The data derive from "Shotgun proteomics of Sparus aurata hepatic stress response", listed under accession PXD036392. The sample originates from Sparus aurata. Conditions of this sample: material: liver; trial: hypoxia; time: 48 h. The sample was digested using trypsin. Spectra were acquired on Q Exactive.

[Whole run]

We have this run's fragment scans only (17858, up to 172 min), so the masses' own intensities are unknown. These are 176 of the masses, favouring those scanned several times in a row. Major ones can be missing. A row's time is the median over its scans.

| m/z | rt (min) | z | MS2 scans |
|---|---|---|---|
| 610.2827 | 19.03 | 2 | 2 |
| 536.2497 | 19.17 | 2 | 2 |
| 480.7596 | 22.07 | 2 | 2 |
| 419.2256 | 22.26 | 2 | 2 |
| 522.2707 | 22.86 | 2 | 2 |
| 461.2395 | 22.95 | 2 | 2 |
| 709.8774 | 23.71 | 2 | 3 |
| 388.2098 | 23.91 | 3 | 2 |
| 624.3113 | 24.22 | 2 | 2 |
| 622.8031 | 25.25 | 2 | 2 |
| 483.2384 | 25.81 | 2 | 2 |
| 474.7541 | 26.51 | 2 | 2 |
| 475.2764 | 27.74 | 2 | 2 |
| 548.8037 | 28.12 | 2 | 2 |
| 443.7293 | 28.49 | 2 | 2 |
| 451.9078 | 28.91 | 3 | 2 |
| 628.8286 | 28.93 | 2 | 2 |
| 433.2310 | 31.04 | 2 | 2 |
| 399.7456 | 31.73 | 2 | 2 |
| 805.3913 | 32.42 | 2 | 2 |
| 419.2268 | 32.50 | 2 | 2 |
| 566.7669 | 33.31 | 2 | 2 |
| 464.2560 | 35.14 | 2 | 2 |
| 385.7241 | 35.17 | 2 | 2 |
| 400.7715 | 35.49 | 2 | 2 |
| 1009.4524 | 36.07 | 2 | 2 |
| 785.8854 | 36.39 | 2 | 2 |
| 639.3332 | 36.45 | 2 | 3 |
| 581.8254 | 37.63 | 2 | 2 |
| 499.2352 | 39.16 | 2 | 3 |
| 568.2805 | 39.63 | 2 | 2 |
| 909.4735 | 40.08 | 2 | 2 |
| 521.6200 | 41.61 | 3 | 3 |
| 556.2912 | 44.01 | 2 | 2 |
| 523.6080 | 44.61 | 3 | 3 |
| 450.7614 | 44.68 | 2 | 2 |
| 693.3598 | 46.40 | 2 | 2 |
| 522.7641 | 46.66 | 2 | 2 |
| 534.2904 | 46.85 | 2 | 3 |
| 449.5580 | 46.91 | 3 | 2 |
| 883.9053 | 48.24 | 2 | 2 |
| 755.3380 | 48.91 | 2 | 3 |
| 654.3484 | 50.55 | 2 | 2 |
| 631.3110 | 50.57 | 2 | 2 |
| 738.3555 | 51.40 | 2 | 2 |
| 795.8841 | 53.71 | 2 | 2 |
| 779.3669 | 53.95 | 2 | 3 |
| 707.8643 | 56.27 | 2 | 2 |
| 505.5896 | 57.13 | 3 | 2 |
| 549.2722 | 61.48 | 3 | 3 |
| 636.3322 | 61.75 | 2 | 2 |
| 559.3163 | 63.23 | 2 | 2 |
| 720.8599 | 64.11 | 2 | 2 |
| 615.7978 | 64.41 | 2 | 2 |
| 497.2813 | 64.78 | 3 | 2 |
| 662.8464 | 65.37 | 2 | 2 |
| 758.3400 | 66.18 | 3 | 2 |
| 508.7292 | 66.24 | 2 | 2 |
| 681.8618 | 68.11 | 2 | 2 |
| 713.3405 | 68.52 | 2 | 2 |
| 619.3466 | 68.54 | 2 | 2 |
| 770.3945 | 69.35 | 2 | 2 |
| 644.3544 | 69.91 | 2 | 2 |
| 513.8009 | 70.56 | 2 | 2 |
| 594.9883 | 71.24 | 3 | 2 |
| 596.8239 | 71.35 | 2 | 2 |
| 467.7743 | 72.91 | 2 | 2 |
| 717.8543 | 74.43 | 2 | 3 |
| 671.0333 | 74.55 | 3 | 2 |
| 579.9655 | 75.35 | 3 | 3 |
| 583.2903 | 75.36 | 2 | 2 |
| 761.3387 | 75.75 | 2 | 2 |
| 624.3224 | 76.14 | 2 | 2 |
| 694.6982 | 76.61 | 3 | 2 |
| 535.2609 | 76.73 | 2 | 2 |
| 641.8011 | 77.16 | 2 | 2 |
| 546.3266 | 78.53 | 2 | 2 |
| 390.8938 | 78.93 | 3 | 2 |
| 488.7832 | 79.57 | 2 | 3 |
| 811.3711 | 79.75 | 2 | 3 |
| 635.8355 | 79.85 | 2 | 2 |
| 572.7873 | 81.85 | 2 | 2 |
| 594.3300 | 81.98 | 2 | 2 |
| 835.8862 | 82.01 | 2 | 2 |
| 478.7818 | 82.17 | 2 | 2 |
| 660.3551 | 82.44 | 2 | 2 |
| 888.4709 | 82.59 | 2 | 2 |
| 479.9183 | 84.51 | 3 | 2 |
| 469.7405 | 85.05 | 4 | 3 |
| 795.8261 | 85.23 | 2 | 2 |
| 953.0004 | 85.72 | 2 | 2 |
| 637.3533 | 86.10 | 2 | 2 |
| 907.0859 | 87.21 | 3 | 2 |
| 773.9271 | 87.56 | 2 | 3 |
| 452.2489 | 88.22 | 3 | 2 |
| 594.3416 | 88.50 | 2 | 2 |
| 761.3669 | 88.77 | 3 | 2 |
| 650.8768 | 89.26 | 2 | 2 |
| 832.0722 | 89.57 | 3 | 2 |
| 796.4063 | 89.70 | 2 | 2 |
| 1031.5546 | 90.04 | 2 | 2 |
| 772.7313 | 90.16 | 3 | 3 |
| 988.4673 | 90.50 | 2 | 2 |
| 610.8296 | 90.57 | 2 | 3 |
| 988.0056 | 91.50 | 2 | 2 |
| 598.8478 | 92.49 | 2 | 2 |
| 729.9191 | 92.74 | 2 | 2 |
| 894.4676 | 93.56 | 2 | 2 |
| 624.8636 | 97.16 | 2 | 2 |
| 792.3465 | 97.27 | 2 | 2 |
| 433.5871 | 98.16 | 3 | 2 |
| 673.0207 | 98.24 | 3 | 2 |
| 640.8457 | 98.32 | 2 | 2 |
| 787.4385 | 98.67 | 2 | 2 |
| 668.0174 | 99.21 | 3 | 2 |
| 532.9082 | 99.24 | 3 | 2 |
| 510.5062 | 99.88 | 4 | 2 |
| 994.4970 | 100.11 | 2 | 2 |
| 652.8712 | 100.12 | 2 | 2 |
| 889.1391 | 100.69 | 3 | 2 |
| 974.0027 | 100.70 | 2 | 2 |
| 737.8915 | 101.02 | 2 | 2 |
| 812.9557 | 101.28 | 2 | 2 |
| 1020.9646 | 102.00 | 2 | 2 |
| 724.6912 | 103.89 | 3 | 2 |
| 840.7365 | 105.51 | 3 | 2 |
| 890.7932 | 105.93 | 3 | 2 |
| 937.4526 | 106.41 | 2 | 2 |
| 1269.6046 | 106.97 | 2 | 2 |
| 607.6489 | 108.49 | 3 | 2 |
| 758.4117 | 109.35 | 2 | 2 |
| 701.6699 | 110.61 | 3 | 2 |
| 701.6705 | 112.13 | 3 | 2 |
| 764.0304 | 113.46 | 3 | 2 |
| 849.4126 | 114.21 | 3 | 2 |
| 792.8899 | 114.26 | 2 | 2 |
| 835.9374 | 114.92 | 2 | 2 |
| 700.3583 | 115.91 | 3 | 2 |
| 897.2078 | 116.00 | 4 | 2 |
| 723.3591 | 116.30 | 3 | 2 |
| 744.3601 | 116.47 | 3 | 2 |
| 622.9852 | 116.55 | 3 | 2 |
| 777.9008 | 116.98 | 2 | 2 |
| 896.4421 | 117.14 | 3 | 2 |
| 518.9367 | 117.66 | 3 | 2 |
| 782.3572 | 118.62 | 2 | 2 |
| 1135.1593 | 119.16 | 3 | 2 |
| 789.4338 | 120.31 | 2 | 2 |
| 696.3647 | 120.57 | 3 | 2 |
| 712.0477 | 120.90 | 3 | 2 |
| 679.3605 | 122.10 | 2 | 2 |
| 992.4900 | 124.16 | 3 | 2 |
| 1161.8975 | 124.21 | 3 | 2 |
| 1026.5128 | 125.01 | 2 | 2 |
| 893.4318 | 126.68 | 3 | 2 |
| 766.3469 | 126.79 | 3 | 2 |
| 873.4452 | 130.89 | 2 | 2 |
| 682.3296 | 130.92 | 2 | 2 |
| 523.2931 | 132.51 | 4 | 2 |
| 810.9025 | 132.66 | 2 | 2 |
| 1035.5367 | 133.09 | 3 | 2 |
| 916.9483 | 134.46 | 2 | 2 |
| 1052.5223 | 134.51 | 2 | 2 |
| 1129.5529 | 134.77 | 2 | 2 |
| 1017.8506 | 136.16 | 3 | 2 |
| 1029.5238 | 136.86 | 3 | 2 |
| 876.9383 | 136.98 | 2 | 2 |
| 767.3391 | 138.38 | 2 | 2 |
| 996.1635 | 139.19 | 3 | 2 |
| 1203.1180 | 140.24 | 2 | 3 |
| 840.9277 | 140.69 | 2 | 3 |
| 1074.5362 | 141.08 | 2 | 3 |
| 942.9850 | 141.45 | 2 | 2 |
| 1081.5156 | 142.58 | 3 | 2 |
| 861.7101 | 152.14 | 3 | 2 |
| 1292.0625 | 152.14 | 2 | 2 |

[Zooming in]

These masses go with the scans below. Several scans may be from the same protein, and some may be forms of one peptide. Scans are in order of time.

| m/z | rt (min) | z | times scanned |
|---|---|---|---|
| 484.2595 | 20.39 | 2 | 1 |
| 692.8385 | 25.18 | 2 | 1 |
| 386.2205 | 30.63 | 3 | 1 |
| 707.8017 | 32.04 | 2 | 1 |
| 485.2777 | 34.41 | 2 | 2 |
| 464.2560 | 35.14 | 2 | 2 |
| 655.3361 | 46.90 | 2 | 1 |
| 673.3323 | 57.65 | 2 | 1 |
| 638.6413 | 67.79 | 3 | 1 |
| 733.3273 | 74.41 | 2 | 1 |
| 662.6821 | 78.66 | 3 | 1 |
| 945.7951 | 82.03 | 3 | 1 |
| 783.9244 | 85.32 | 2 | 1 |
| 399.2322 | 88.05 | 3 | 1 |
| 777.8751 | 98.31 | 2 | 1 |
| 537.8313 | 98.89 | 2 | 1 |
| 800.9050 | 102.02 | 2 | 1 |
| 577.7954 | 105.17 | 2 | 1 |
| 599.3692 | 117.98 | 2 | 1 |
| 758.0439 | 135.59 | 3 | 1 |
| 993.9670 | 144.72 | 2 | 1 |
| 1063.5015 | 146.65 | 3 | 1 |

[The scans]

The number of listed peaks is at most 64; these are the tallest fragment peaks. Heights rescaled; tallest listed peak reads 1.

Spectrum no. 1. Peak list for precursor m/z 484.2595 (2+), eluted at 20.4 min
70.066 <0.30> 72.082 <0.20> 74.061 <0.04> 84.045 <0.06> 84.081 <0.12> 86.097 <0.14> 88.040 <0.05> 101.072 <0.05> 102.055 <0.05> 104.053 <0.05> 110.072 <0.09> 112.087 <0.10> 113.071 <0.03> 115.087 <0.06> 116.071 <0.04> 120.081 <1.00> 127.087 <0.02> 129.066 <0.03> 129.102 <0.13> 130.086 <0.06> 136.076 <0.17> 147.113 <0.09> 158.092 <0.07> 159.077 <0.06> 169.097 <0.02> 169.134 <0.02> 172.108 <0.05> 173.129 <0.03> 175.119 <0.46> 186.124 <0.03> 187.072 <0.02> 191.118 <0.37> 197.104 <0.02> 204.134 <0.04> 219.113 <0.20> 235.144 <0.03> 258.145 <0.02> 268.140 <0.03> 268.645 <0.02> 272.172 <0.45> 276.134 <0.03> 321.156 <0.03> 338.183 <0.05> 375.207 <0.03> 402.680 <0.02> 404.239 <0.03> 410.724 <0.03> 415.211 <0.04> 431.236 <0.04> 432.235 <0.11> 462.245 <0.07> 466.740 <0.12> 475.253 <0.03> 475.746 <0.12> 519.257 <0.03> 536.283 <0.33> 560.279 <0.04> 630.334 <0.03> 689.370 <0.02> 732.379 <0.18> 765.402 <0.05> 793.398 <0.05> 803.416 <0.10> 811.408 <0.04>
Peptide call: FAGRPTYR [90%]
From: Dimethylglycine dehydrogenase, mitochondrial (DMGDH, A0A671VKX2)
Assignments: immonium P (70.066); immonium T (74.061); int. AG-CO (101.072); immonium R-NH3 (112.087); immonium F (120.081); int. AG (129.066); immonium Y (136.076); y1-NH3 (158.092); y1 (175.119); a2 (191.118); b2 (219.113); y4++ (268.645); b3 (276.134); y2-NH3 (321.156); y2 (338.183); y6++ (375.207); a4 (404.239); y7++ (410.724); b4-NH3 (415.211); b4 (432.235); parent-H2O++ (475.253); parent-NH3++ (475.746); y4-NH3 (519.257); y4 (536.283); b6 (630.334); y6-NH3 (732.379); a7 (765.402); b7 (793.398); y7-NH3 (803.416)

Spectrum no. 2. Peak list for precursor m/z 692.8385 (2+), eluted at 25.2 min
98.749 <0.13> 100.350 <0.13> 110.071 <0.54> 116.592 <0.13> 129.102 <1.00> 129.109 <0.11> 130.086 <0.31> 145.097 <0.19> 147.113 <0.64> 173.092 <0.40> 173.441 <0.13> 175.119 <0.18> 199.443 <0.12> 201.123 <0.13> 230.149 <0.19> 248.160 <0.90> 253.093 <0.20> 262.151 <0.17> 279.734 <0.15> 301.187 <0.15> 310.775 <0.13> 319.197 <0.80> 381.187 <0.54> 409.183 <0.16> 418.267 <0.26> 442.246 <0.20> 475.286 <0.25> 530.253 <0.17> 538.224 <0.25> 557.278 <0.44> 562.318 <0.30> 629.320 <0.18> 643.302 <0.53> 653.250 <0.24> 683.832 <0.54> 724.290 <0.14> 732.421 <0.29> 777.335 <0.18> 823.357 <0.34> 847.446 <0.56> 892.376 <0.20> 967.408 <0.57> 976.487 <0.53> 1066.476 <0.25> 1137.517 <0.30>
Peptide call: VGDHEDGLSGVATK [99%]
From: Starch-binding domain-containing protein 1 (stbd1, A0A671W389)
Assignments: immonium H (110.071); a2 (129.102); y1-NH3 (130.086); int. AT-CO (145.097); y1 (147.113); int. AT (173.092); int. LS (201.123); y2-H2O (230.149); y2 (248.160); int. DH (253.093); y3-H2O (301.187); y3 (319.197); a4 (381.187); b4 (409.183); y4 (418.267); y5 (475.286); b5 (538.224); y11++ (557.278); y6 (562.318); y13++ (643.302); b6 (653.250); parent-H2O++ (683.832); y8 (732.421); b8 (823.357); y9 (847.446); b9-H2O (892.376); b10 (967.408); y10 (976.487); b11 (1066.476); b12 (1137.517)

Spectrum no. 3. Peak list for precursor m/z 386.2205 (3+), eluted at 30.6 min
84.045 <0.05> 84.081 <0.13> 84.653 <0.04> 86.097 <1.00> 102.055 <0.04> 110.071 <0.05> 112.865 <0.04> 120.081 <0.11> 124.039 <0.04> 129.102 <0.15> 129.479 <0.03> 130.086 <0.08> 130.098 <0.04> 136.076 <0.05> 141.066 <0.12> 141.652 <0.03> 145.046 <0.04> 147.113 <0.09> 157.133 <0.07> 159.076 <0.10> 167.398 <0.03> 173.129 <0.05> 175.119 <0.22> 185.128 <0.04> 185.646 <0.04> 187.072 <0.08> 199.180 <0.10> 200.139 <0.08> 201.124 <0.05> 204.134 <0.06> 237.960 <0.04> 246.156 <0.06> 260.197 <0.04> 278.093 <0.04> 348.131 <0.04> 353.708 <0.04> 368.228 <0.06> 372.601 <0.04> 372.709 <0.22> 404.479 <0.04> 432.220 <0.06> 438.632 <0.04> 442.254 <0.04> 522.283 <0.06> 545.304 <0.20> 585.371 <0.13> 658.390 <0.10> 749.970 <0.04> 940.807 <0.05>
Peptide call: no peptide assigned

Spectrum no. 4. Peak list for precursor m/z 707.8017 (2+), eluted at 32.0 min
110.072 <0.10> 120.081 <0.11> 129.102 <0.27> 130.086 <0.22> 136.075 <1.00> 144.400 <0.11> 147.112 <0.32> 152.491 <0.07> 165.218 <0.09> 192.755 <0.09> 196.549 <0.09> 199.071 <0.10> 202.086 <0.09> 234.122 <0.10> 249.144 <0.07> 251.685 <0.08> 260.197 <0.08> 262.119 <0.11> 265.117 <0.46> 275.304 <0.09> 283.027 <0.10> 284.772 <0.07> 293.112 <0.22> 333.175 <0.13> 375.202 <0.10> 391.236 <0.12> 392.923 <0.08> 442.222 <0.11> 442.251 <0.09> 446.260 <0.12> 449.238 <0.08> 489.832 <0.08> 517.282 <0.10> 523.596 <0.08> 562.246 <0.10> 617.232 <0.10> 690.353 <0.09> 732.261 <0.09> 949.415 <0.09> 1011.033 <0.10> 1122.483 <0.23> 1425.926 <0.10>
Peptide call: YESSSSHMDMLK [90%]
From: 5-formyltetrahydrofolate cyclo-ligase (MTHFS, A0A671THV6)
Assignments: immonium H (110.072); y1-H2O (129.102); y1-NH3 (130.086); immonium Y (136.075); y1 (147.112); y2 (260.197); a2 (265.117); b2 (293.112); y3 (391.236); y10 (1122.483)

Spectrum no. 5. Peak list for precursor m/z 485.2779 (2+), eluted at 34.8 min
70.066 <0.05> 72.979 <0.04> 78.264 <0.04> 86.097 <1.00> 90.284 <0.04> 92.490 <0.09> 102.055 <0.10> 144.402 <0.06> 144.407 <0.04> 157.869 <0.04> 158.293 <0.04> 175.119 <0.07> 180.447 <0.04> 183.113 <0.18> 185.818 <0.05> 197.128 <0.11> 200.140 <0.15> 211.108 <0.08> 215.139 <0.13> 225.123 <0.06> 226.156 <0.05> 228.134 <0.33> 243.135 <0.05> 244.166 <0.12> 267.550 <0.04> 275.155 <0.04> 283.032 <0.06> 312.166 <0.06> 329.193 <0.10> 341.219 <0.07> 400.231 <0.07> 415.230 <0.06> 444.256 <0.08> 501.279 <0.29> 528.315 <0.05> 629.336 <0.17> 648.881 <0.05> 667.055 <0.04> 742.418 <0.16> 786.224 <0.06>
Peptide call: LNLQTAGPR [99%]
From: Catalase (CAT, M9P0A8)
Assignments: immonium P (70.066); immonium L/I (86.097); y1 (175.119); a2 (200.140); b2-NH3 (211.108); b2 (228.134); y3-NH3 (312.166); y3 (329.193); b3 (341.219); y4 (400.231); y5 (501.279); y6 (629.336); y7 (742.418)

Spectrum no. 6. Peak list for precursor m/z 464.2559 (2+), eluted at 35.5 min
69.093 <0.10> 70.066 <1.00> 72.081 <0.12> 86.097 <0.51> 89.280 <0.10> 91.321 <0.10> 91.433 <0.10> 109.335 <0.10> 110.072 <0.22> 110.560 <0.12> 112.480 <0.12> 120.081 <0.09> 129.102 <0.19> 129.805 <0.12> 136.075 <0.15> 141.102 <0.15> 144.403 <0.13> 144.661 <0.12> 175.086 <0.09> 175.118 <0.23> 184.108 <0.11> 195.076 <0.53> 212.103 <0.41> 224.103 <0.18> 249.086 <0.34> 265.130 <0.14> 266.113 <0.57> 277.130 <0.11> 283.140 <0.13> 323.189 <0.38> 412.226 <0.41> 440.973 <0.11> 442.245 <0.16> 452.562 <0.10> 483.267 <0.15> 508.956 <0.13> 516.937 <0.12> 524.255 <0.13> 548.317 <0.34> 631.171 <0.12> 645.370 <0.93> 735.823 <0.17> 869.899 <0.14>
Peptide call: NPAPPLYR [98%]
From: 60S ribosomal protein L18a (RPL18A, A0A671WMB1)
Assignments: immonium P (70.066); immonium L/I (86.097); immonium Y (136.075); y1 (175.118); a2 (184.108); b2-NH3 (195.076); b2 (212.103); b3-H2O (265.130); b3-NH3 (266.113); b3 (283.140); y5++ (323.189); y4 (548.317); y5 (645.370)

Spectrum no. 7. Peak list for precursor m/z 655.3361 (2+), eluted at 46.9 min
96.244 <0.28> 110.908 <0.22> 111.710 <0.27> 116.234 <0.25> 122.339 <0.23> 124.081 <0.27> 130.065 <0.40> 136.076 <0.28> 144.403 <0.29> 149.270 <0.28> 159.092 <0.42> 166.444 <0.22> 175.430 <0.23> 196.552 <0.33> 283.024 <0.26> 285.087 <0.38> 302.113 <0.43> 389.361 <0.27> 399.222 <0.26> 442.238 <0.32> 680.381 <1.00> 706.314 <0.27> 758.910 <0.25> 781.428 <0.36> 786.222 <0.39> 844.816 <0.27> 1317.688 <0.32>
Peptide call: WDVQTPHGTIR [90%]
From: Dimethylglycine dehydrogenase, mitochondrial (DMGDH, A0A671VKX2)
Assignments: immonium W (159.092); b2 (302.113); y6 (680.381); y7 (781.428)

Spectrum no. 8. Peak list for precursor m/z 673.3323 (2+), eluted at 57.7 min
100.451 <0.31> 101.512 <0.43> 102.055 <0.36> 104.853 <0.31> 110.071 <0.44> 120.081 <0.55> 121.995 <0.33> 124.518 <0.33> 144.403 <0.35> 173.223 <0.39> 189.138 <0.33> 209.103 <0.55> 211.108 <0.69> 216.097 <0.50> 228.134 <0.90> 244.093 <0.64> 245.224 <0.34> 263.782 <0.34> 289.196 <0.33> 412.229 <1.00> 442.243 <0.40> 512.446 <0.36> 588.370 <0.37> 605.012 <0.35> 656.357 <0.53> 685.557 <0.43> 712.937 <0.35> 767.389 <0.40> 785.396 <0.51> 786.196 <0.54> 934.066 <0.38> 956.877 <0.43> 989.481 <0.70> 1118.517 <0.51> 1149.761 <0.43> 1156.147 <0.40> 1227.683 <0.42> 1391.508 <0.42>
Peptide call: INEGFELMHAGK [90%]
From: Alcohol dehydrogenase class-3 (P79896)
Assignments: immonium E (102.055); immonium H (110.071); immonium F (120.081); b2-NH3 (211.108); b2 (228.134); y4 (412.229); y6 (656.357); y7-H2O (767.389); y7 (785.396); y9 (989.481); y10 (1118.517)

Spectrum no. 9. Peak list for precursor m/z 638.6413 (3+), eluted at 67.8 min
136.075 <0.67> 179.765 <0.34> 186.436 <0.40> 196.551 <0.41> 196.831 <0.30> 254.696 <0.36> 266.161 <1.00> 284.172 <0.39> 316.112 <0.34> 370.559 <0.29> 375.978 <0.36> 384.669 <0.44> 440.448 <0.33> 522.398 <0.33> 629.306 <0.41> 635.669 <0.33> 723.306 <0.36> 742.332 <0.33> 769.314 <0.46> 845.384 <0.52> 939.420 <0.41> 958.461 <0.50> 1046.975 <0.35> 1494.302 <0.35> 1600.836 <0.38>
Peptide call: QYLDHEVALSEDMVHK [90%]
From: Reticulon (rtn4a, A0A671YGD4)
Assignments: immonium Y (136.075); y2-H2O (266.161); y2 (284.172); b6-H2O++ (384.669); y5 (629.306); b6-NH3 (769.314); y7 (845.384); b8-NH3 (939.420); y8 (958.461)

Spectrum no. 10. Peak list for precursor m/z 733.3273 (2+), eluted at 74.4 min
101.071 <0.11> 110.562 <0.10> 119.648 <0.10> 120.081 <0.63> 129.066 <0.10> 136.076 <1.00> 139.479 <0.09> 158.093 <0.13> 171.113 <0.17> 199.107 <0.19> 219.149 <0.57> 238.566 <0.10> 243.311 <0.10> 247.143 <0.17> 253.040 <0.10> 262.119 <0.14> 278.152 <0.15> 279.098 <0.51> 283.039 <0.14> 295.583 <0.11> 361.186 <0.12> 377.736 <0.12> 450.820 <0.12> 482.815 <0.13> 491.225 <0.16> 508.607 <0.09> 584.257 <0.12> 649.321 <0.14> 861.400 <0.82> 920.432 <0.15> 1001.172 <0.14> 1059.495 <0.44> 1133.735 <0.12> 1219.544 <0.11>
Peptide call: GAYDPTPDLEEMK [90%]
From: Solute carrier family 2 member 2 (SLC2A2, A0A671YTL9)
Assignments: a2 (101.071); b2 (129.066); immonium Y (136.076); y2 (278.152); int. PDLEE (584.257); y5 (649.321); y7 (861.400); y9 (1059.495)

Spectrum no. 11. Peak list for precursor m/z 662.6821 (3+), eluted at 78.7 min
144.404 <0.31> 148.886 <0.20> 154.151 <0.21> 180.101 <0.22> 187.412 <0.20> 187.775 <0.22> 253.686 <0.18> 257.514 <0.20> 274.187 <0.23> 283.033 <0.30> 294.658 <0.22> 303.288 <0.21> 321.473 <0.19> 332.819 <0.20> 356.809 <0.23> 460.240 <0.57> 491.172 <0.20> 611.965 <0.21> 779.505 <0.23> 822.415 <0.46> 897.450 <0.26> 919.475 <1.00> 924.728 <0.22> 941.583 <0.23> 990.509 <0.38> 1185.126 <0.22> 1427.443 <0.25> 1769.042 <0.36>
Peptide call: PLSIEEVEVAPPNAHEVR [90%]
From: Alcohol dehydrogenase class-3 (P79896)
Assignments: y2 (274.187); y8++ (460.240); y7 (822.415); b8 (897.450); y8 (919.475); y9 (990.509)

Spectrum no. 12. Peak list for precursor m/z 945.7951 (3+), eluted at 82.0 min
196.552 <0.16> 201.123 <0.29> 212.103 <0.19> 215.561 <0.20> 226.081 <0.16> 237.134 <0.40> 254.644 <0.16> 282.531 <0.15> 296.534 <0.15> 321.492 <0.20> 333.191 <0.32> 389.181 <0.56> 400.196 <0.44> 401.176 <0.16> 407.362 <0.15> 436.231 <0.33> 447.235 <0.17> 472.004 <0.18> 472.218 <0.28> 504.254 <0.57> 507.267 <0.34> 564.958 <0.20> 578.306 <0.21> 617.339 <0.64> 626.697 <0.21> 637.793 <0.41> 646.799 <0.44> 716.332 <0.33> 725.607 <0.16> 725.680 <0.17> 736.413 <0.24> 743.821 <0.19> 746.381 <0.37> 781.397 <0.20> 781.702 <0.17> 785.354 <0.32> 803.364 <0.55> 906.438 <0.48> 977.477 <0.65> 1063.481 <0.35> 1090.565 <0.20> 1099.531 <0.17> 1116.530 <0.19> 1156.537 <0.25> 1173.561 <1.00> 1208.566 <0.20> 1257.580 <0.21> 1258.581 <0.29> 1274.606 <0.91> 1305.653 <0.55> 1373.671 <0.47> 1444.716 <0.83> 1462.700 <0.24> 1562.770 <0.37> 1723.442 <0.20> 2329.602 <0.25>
Peptide call: VHYSTQSPYQTVAVTGNQQELGNWK [99%]
From: Starch-binding domain-containing protein 1 (stbd1, A0A671W389)
Assignments: int. TV (201.123); b2 (237.134); y2 (333.191); int. PYQ (389.181); b3 (400.196); int. TGNQ (401.176); y3 (447.235); y4 (504.254); y5 (617.339); b11-H2O++ (637.793); b11++ (646.799); b6 (716.332); y6 (746.381); b7-H2O (785.354); b7 (803.364); b9 (1063.481); y9 (1116.530); y10-NH3 (1156.537); y10 (1173.561); y11-NH3 (1257.580); y11-NH3 13C (1258.581); y11 (1274.606); y12 (1373.671); y13 (1444.716); b13 (1462.700)

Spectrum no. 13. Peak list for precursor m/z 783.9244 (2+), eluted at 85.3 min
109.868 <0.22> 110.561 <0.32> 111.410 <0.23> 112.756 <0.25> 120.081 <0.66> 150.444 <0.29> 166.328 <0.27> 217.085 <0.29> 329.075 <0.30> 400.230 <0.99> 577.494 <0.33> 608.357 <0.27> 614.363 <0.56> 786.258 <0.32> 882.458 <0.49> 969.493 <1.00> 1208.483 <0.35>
Peptide call: VGLTNISHMLTPAGR [90%]
From: Dimethylglycine dehydrogenase, mitochondrial (DMGDH, A0A671VKX2)
Assignments: y4 (400.230); y6 (614.363); y8 (882.458); y9 (969.493)

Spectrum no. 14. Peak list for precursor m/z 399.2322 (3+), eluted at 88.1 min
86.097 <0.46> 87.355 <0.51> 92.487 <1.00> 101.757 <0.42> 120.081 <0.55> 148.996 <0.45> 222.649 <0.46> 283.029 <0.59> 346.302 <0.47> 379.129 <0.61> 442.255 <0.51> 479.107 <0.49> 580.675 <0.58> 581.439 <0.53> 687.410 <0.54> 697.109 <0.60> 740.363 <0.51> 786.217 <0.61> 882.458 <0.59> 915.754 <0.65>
Peptide call: no peptide assigned

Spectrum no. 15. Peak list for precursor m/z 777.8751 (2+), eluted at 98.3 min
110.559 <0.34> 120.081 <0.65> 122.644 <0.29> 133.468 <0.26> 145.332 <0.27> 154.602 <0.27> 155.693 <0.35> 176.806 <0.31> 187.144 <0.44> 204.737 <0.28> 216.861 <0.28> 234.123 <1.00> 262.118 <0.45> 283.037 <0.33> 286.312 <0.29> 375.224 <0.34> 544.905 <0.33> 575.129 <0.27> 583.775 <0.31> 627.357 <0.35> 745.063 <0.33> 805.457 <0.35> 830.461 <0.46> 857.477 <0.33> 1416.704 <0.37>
Peptide call: NFGENYVNELVEK [90%]
From: Pyridoxal phosphate homeostasis protein (PLPBP, A0A671TTM1)
Assignments: immonium F (120.081); a2 (234.123); b2 (262.118); y3 (375.224); y7 (830.461)

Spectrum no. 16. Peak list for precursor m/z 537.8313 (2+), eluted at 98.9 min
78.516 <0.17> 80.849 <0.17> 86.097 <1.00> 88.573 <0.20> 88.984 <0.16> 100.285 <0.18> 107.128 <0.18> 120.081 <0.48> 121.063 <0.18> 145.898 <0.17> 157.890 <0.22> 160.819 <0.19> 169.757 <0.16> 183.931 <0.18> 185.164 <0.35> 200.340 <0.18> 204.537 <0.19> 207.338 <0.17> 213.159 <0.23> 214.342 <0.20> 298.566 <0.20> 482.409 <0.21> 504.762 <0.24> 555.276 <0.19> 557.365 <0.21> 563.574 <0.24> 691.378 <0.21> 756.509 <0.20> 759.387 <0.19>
Peptide call: VIAFSPLLSK [60%]
From: Cysteine sulfinic acid decarboxylase (CSAD, A0A671X7D9), if the peptide is right
Assignments: immonium L/I (86.097); immonium F (120.081); a2 (185.164); b2 (213.159); y5 (557.365)

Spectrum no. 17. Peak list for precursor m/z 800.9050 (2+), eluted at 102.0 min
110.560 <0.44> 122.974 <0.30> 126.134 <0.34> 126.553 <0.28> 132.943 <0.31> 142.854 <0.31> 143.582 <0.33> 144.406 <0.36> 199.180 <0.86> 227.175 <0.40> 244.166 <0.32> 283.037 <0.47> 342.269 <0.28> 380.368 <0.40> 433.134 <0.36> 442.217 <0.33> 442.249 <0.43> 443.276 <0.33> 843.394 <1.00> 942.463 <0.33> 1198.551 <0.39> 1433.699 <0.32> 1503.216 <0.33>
Peptide call: IIIGM(+15.99)DVAASEFYR [60%]
From: Beta-enolase (ENO3, A0A671TWN1), if the peptide is right
Assignments: a2 (199.180); b2 (227.175); y7 (843.394); y8 (942.463)

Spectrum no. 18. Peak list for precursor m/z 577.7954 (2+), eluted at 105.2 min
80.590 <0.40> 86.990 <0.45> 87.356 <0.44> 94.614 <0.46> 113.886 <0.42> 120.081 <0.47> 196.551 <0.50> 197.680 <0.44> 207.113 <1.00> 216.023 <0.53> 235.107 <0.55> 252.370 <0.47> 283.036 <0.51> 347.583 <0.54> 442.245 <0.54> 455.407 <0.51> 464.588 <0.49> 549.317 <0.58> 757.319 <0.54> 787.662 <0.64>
Peptide call: SFEEIAGVFR [60%]
From: Solute carrier family 2 member 2 (SLC2A2, A0A671YTL9), if the peptide is right
Assignments: immonium F (120.081); a2 (207.113); b2 (235.107); y5 (549.317)

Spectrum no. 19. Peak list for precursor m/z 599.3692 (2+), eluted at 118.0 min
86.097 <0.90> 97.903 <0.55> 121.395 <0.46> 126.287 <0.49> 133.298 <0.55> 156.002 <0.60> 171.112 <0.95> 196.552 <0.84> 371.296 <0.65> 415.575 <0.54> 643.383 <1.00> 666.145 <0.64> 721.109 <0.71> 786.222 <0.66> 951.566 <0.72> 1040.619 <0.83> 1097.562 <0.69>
Peptide call: GLASLLQVQLR [60%]
From: Microsomal triglyceride transfer protein (MTTP, A0A671WSY9), if the peptide is right
Assignments: immonium L/I (86.097); b2 (171.112); y5 (643.383)

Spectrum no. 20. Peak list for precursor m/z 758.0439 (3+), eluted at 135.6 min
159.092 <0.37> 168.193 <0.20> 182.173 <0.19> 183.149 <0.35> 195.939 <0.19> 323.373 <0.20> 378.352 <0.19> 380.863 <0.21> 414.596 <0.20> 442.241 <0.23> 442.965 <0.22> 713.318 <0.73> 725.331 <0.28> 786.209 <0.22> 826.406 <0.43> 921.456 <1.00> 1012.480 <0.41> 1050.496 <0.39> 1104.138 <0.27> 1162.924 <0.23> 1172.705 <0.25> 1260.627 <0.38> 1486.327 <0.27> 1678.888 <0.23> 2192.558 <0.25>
Peptide call: DRTGPADIWPLEPVSGGWYR [90%]
From: N-acylethanolamine-hydrolyzing acid amidase (LOC115582598, A0A671X4U9)
Assignments: immonium W (159.092); b7 (713.318); y6 (725.331); b8 (826.406); y8 (921.456); b9 (1012.480); y9 (1050.496); y11 (1260.627)

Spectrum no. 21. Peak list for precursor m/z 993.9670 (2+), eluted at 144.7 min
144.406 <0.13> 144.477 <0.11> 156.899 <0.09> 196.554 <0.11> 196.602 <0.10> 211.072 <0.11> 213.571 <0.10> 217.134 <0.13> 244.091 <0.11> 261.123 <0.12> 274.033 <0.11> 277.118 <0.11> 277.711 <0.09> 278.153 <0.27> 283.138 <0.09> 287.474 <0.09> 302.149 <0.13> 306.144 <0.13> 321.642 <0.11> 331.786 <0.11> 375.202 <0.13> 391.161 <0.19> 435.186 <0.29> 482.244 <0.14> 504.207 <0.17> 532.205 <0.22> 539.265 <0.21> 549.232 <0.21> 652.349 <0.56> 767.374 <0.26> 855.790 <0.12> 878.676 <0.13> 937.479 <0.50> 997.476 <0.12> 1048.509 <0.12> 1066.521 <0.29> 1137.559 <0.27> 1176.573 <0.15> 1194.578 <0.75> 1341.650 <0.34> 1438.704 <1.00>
Peptide call: TGFENPFGAEGLDLGGFMK [99%]
From: Fibrinogen alpha chain (fga, A0A671UFZ0)
Assignments: int. EN (244.091); y2-NH3 (261.123); int. FE (277.118); y2 (278.153); int. PFG (302.149); b3 (306.144); int. LGGF (375.202); int. FEN (391.161); b4 (435.186); y4 (482.244); b5-NH3 (532.205); y5 (539.265); b5 (549.232); y6 (652.349); y7 (767.374); y9 (937.479); y10-H2O (1048.509); y10 (1066.521); y11 (1137.559); y12-H2O (1176.573); y12 (1194.578); y13 (1341.650); y14 (1438.704)

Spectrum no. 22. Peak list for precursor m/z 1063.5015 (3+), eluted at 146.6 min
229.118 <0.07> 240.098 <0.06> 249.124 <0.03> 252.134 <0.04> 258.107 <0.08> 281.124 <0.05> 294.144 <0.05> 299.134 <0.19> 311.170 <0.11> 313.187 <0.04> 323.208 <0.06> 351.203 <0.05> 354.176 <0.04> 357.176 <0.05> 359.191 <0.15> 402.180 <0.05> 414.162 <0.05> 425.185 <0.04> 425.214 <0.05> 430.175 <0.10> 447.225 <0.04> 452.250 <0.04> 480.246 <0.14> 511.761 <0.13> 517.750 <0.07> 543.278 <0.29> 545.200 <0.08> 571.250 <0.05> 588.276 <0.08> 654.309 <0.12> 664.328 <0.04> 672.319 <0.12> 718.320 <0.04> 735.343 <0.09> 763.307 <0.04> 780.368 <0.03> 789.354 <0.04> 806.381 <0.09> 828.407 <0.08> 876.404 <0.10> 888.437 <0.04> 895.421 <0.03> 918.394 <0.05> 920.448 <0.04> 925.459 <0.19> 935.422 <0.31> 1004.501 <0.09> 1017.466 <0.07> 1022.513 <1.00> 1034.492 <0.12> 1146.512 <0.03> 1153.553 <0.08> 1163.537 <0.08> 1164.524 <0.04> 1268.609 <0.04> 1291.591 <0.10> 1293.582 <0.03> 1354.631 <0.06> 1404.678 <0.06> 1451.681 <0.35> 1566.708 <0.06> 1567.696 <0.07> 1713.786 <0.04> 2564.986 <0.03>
Peptide call: NPVNYFAEVEQLAFDPSNMPPGVEPSPDK [99%]
From: Catalase (CAT, M9P0A8)
Assignments: int. EV (229.118); int. EQ-H2O (240.098); int. PPG (252.134); int. EQ (258.107); int. PSN-H2O (281.124); b3-NH3 (294.144); int. PSN (299.134); b3 (311.170); int. QLA (313.187); int. PPGV (351.203); int. VEQ (357.176); y3 (359.191); int. DPSN (414.162); b4 (425.214); int. PSNM (430.175); int. FAEV (447.225); int. PPGVE (480.246); y10++ (511.761); y5 (543.278); b5-NH3 (571.250); b5 (588.276); y6-H2O (654.309); y6 (672.319); b6-NH3 (718.320); b6 (735.343); b7-NH3 (789.354); b7 (806.381); y8 (828.407); b8-NH3 (918.394); y9 (925.459); b8 (935.422); y10-H2O (1004.501); b9-NH3 (1017.466); y10 (1022.513); b9 (1034.492); b10-NH3 (1146.512); y11 (1153.553); b10 (1163.537); b11 (1291.591); y13 (1354.631); b12 (1404.678); y14 (1451.681); y15 (1566.708); y16 (1713.786)

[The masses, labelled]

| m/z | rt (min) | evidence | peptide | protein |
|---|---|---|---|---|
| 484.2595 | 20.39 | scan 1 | FAGRPTYR | DMGDH |
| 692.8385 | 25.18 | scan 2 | VGDHEDGLSGVATK | stbd1 |
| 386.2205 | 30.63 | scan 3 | unassigned | - |
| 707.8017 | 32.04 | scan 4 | YESSSSHMDMLK | MTHFS |
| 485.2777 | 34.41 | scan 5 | LNLQTAGPR | CAT |
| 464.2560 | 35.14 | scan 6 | NPAPPLYR | RPL18A |
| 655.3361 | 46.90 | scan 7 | WDVQTPHGTIR | DMGDH |
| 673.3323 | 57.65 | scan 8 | INEGFELMHAGK | Alcohol dehydrogenase class-3 (P79896) |
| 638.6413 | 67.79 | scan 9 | QYLDHEVALSEDMVHK | rtn4a |
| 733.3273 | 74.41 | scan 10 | GAYDPTPDLEEMK | SLC2A2 |
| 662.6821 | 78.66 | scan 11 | PLSIEEVEVAPPNAHEVR | Alcohol dehydrogenase class-3 (P79896) |
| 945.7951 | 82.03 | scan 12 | VHYSTQSPYQTVAVTGNQQELGNWK | stbd1 |
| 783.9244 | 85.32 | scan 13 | VGLTNISHMLTPAGR | DMGDH |
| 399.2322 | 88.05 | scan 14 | unassigned | - |
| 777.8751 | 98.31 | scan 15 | NFGENYVNELVEK | PLPBP |
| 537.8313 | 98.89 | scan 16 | VIAFSPLLSK (uncertain) | CSAD, if the peptide is right |
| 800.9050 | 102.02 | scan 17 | IIIGM(+15.99)DVAASEFYR (uncertain) | ENO3, if the peptide is right |
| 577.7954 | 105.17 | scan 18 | SFEEIAGVFR (uncertain) | SLC2A2, if the peptide is right |
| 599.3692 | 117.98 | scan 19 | GLASLLQVQLR (uncertain) | MTTP, if the peptide is right |
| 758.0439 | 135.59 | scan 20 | DRTGPADIWPLEPVSGGWYR | N-acylethanolamine-hydrolyzing acid amidase (A0A671X4U9) |
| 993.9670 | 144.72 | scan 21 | TGFENPFGAEGLDLGGFMK | fga |
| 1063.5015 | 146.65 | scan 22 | NPVNYFAEVEQLAFDPSNMPPGVEPSPDK | CAT |

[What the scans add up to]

- Scans 1, 7 and 13: 3 peptides of Dimethylglycine dehydrogenase, mitochondrial (DMGDH, A0A671VKX2). These scans cover residues 235-245, 468-475 and 567-581 of its 870 residues.
- Scans 2 and 12: 2 peptides of Starch-binding domain-containing protein 1 (stbd1, A0A671W389). These scans cover residues 466-479 and 1126-1150 of its 1215 residues.
- Scans 5 and 22: 2 peptides of Catalase (CAT, M9P0A8). These scans cover residues 39-47 and 321-349 of its 529 residues.
- Scans 8 and 11: 2 peptides of Alcohol dehydrogenase class-3 (P79896). These scans cover residues 21-38 and 357-368 of its 376 residues.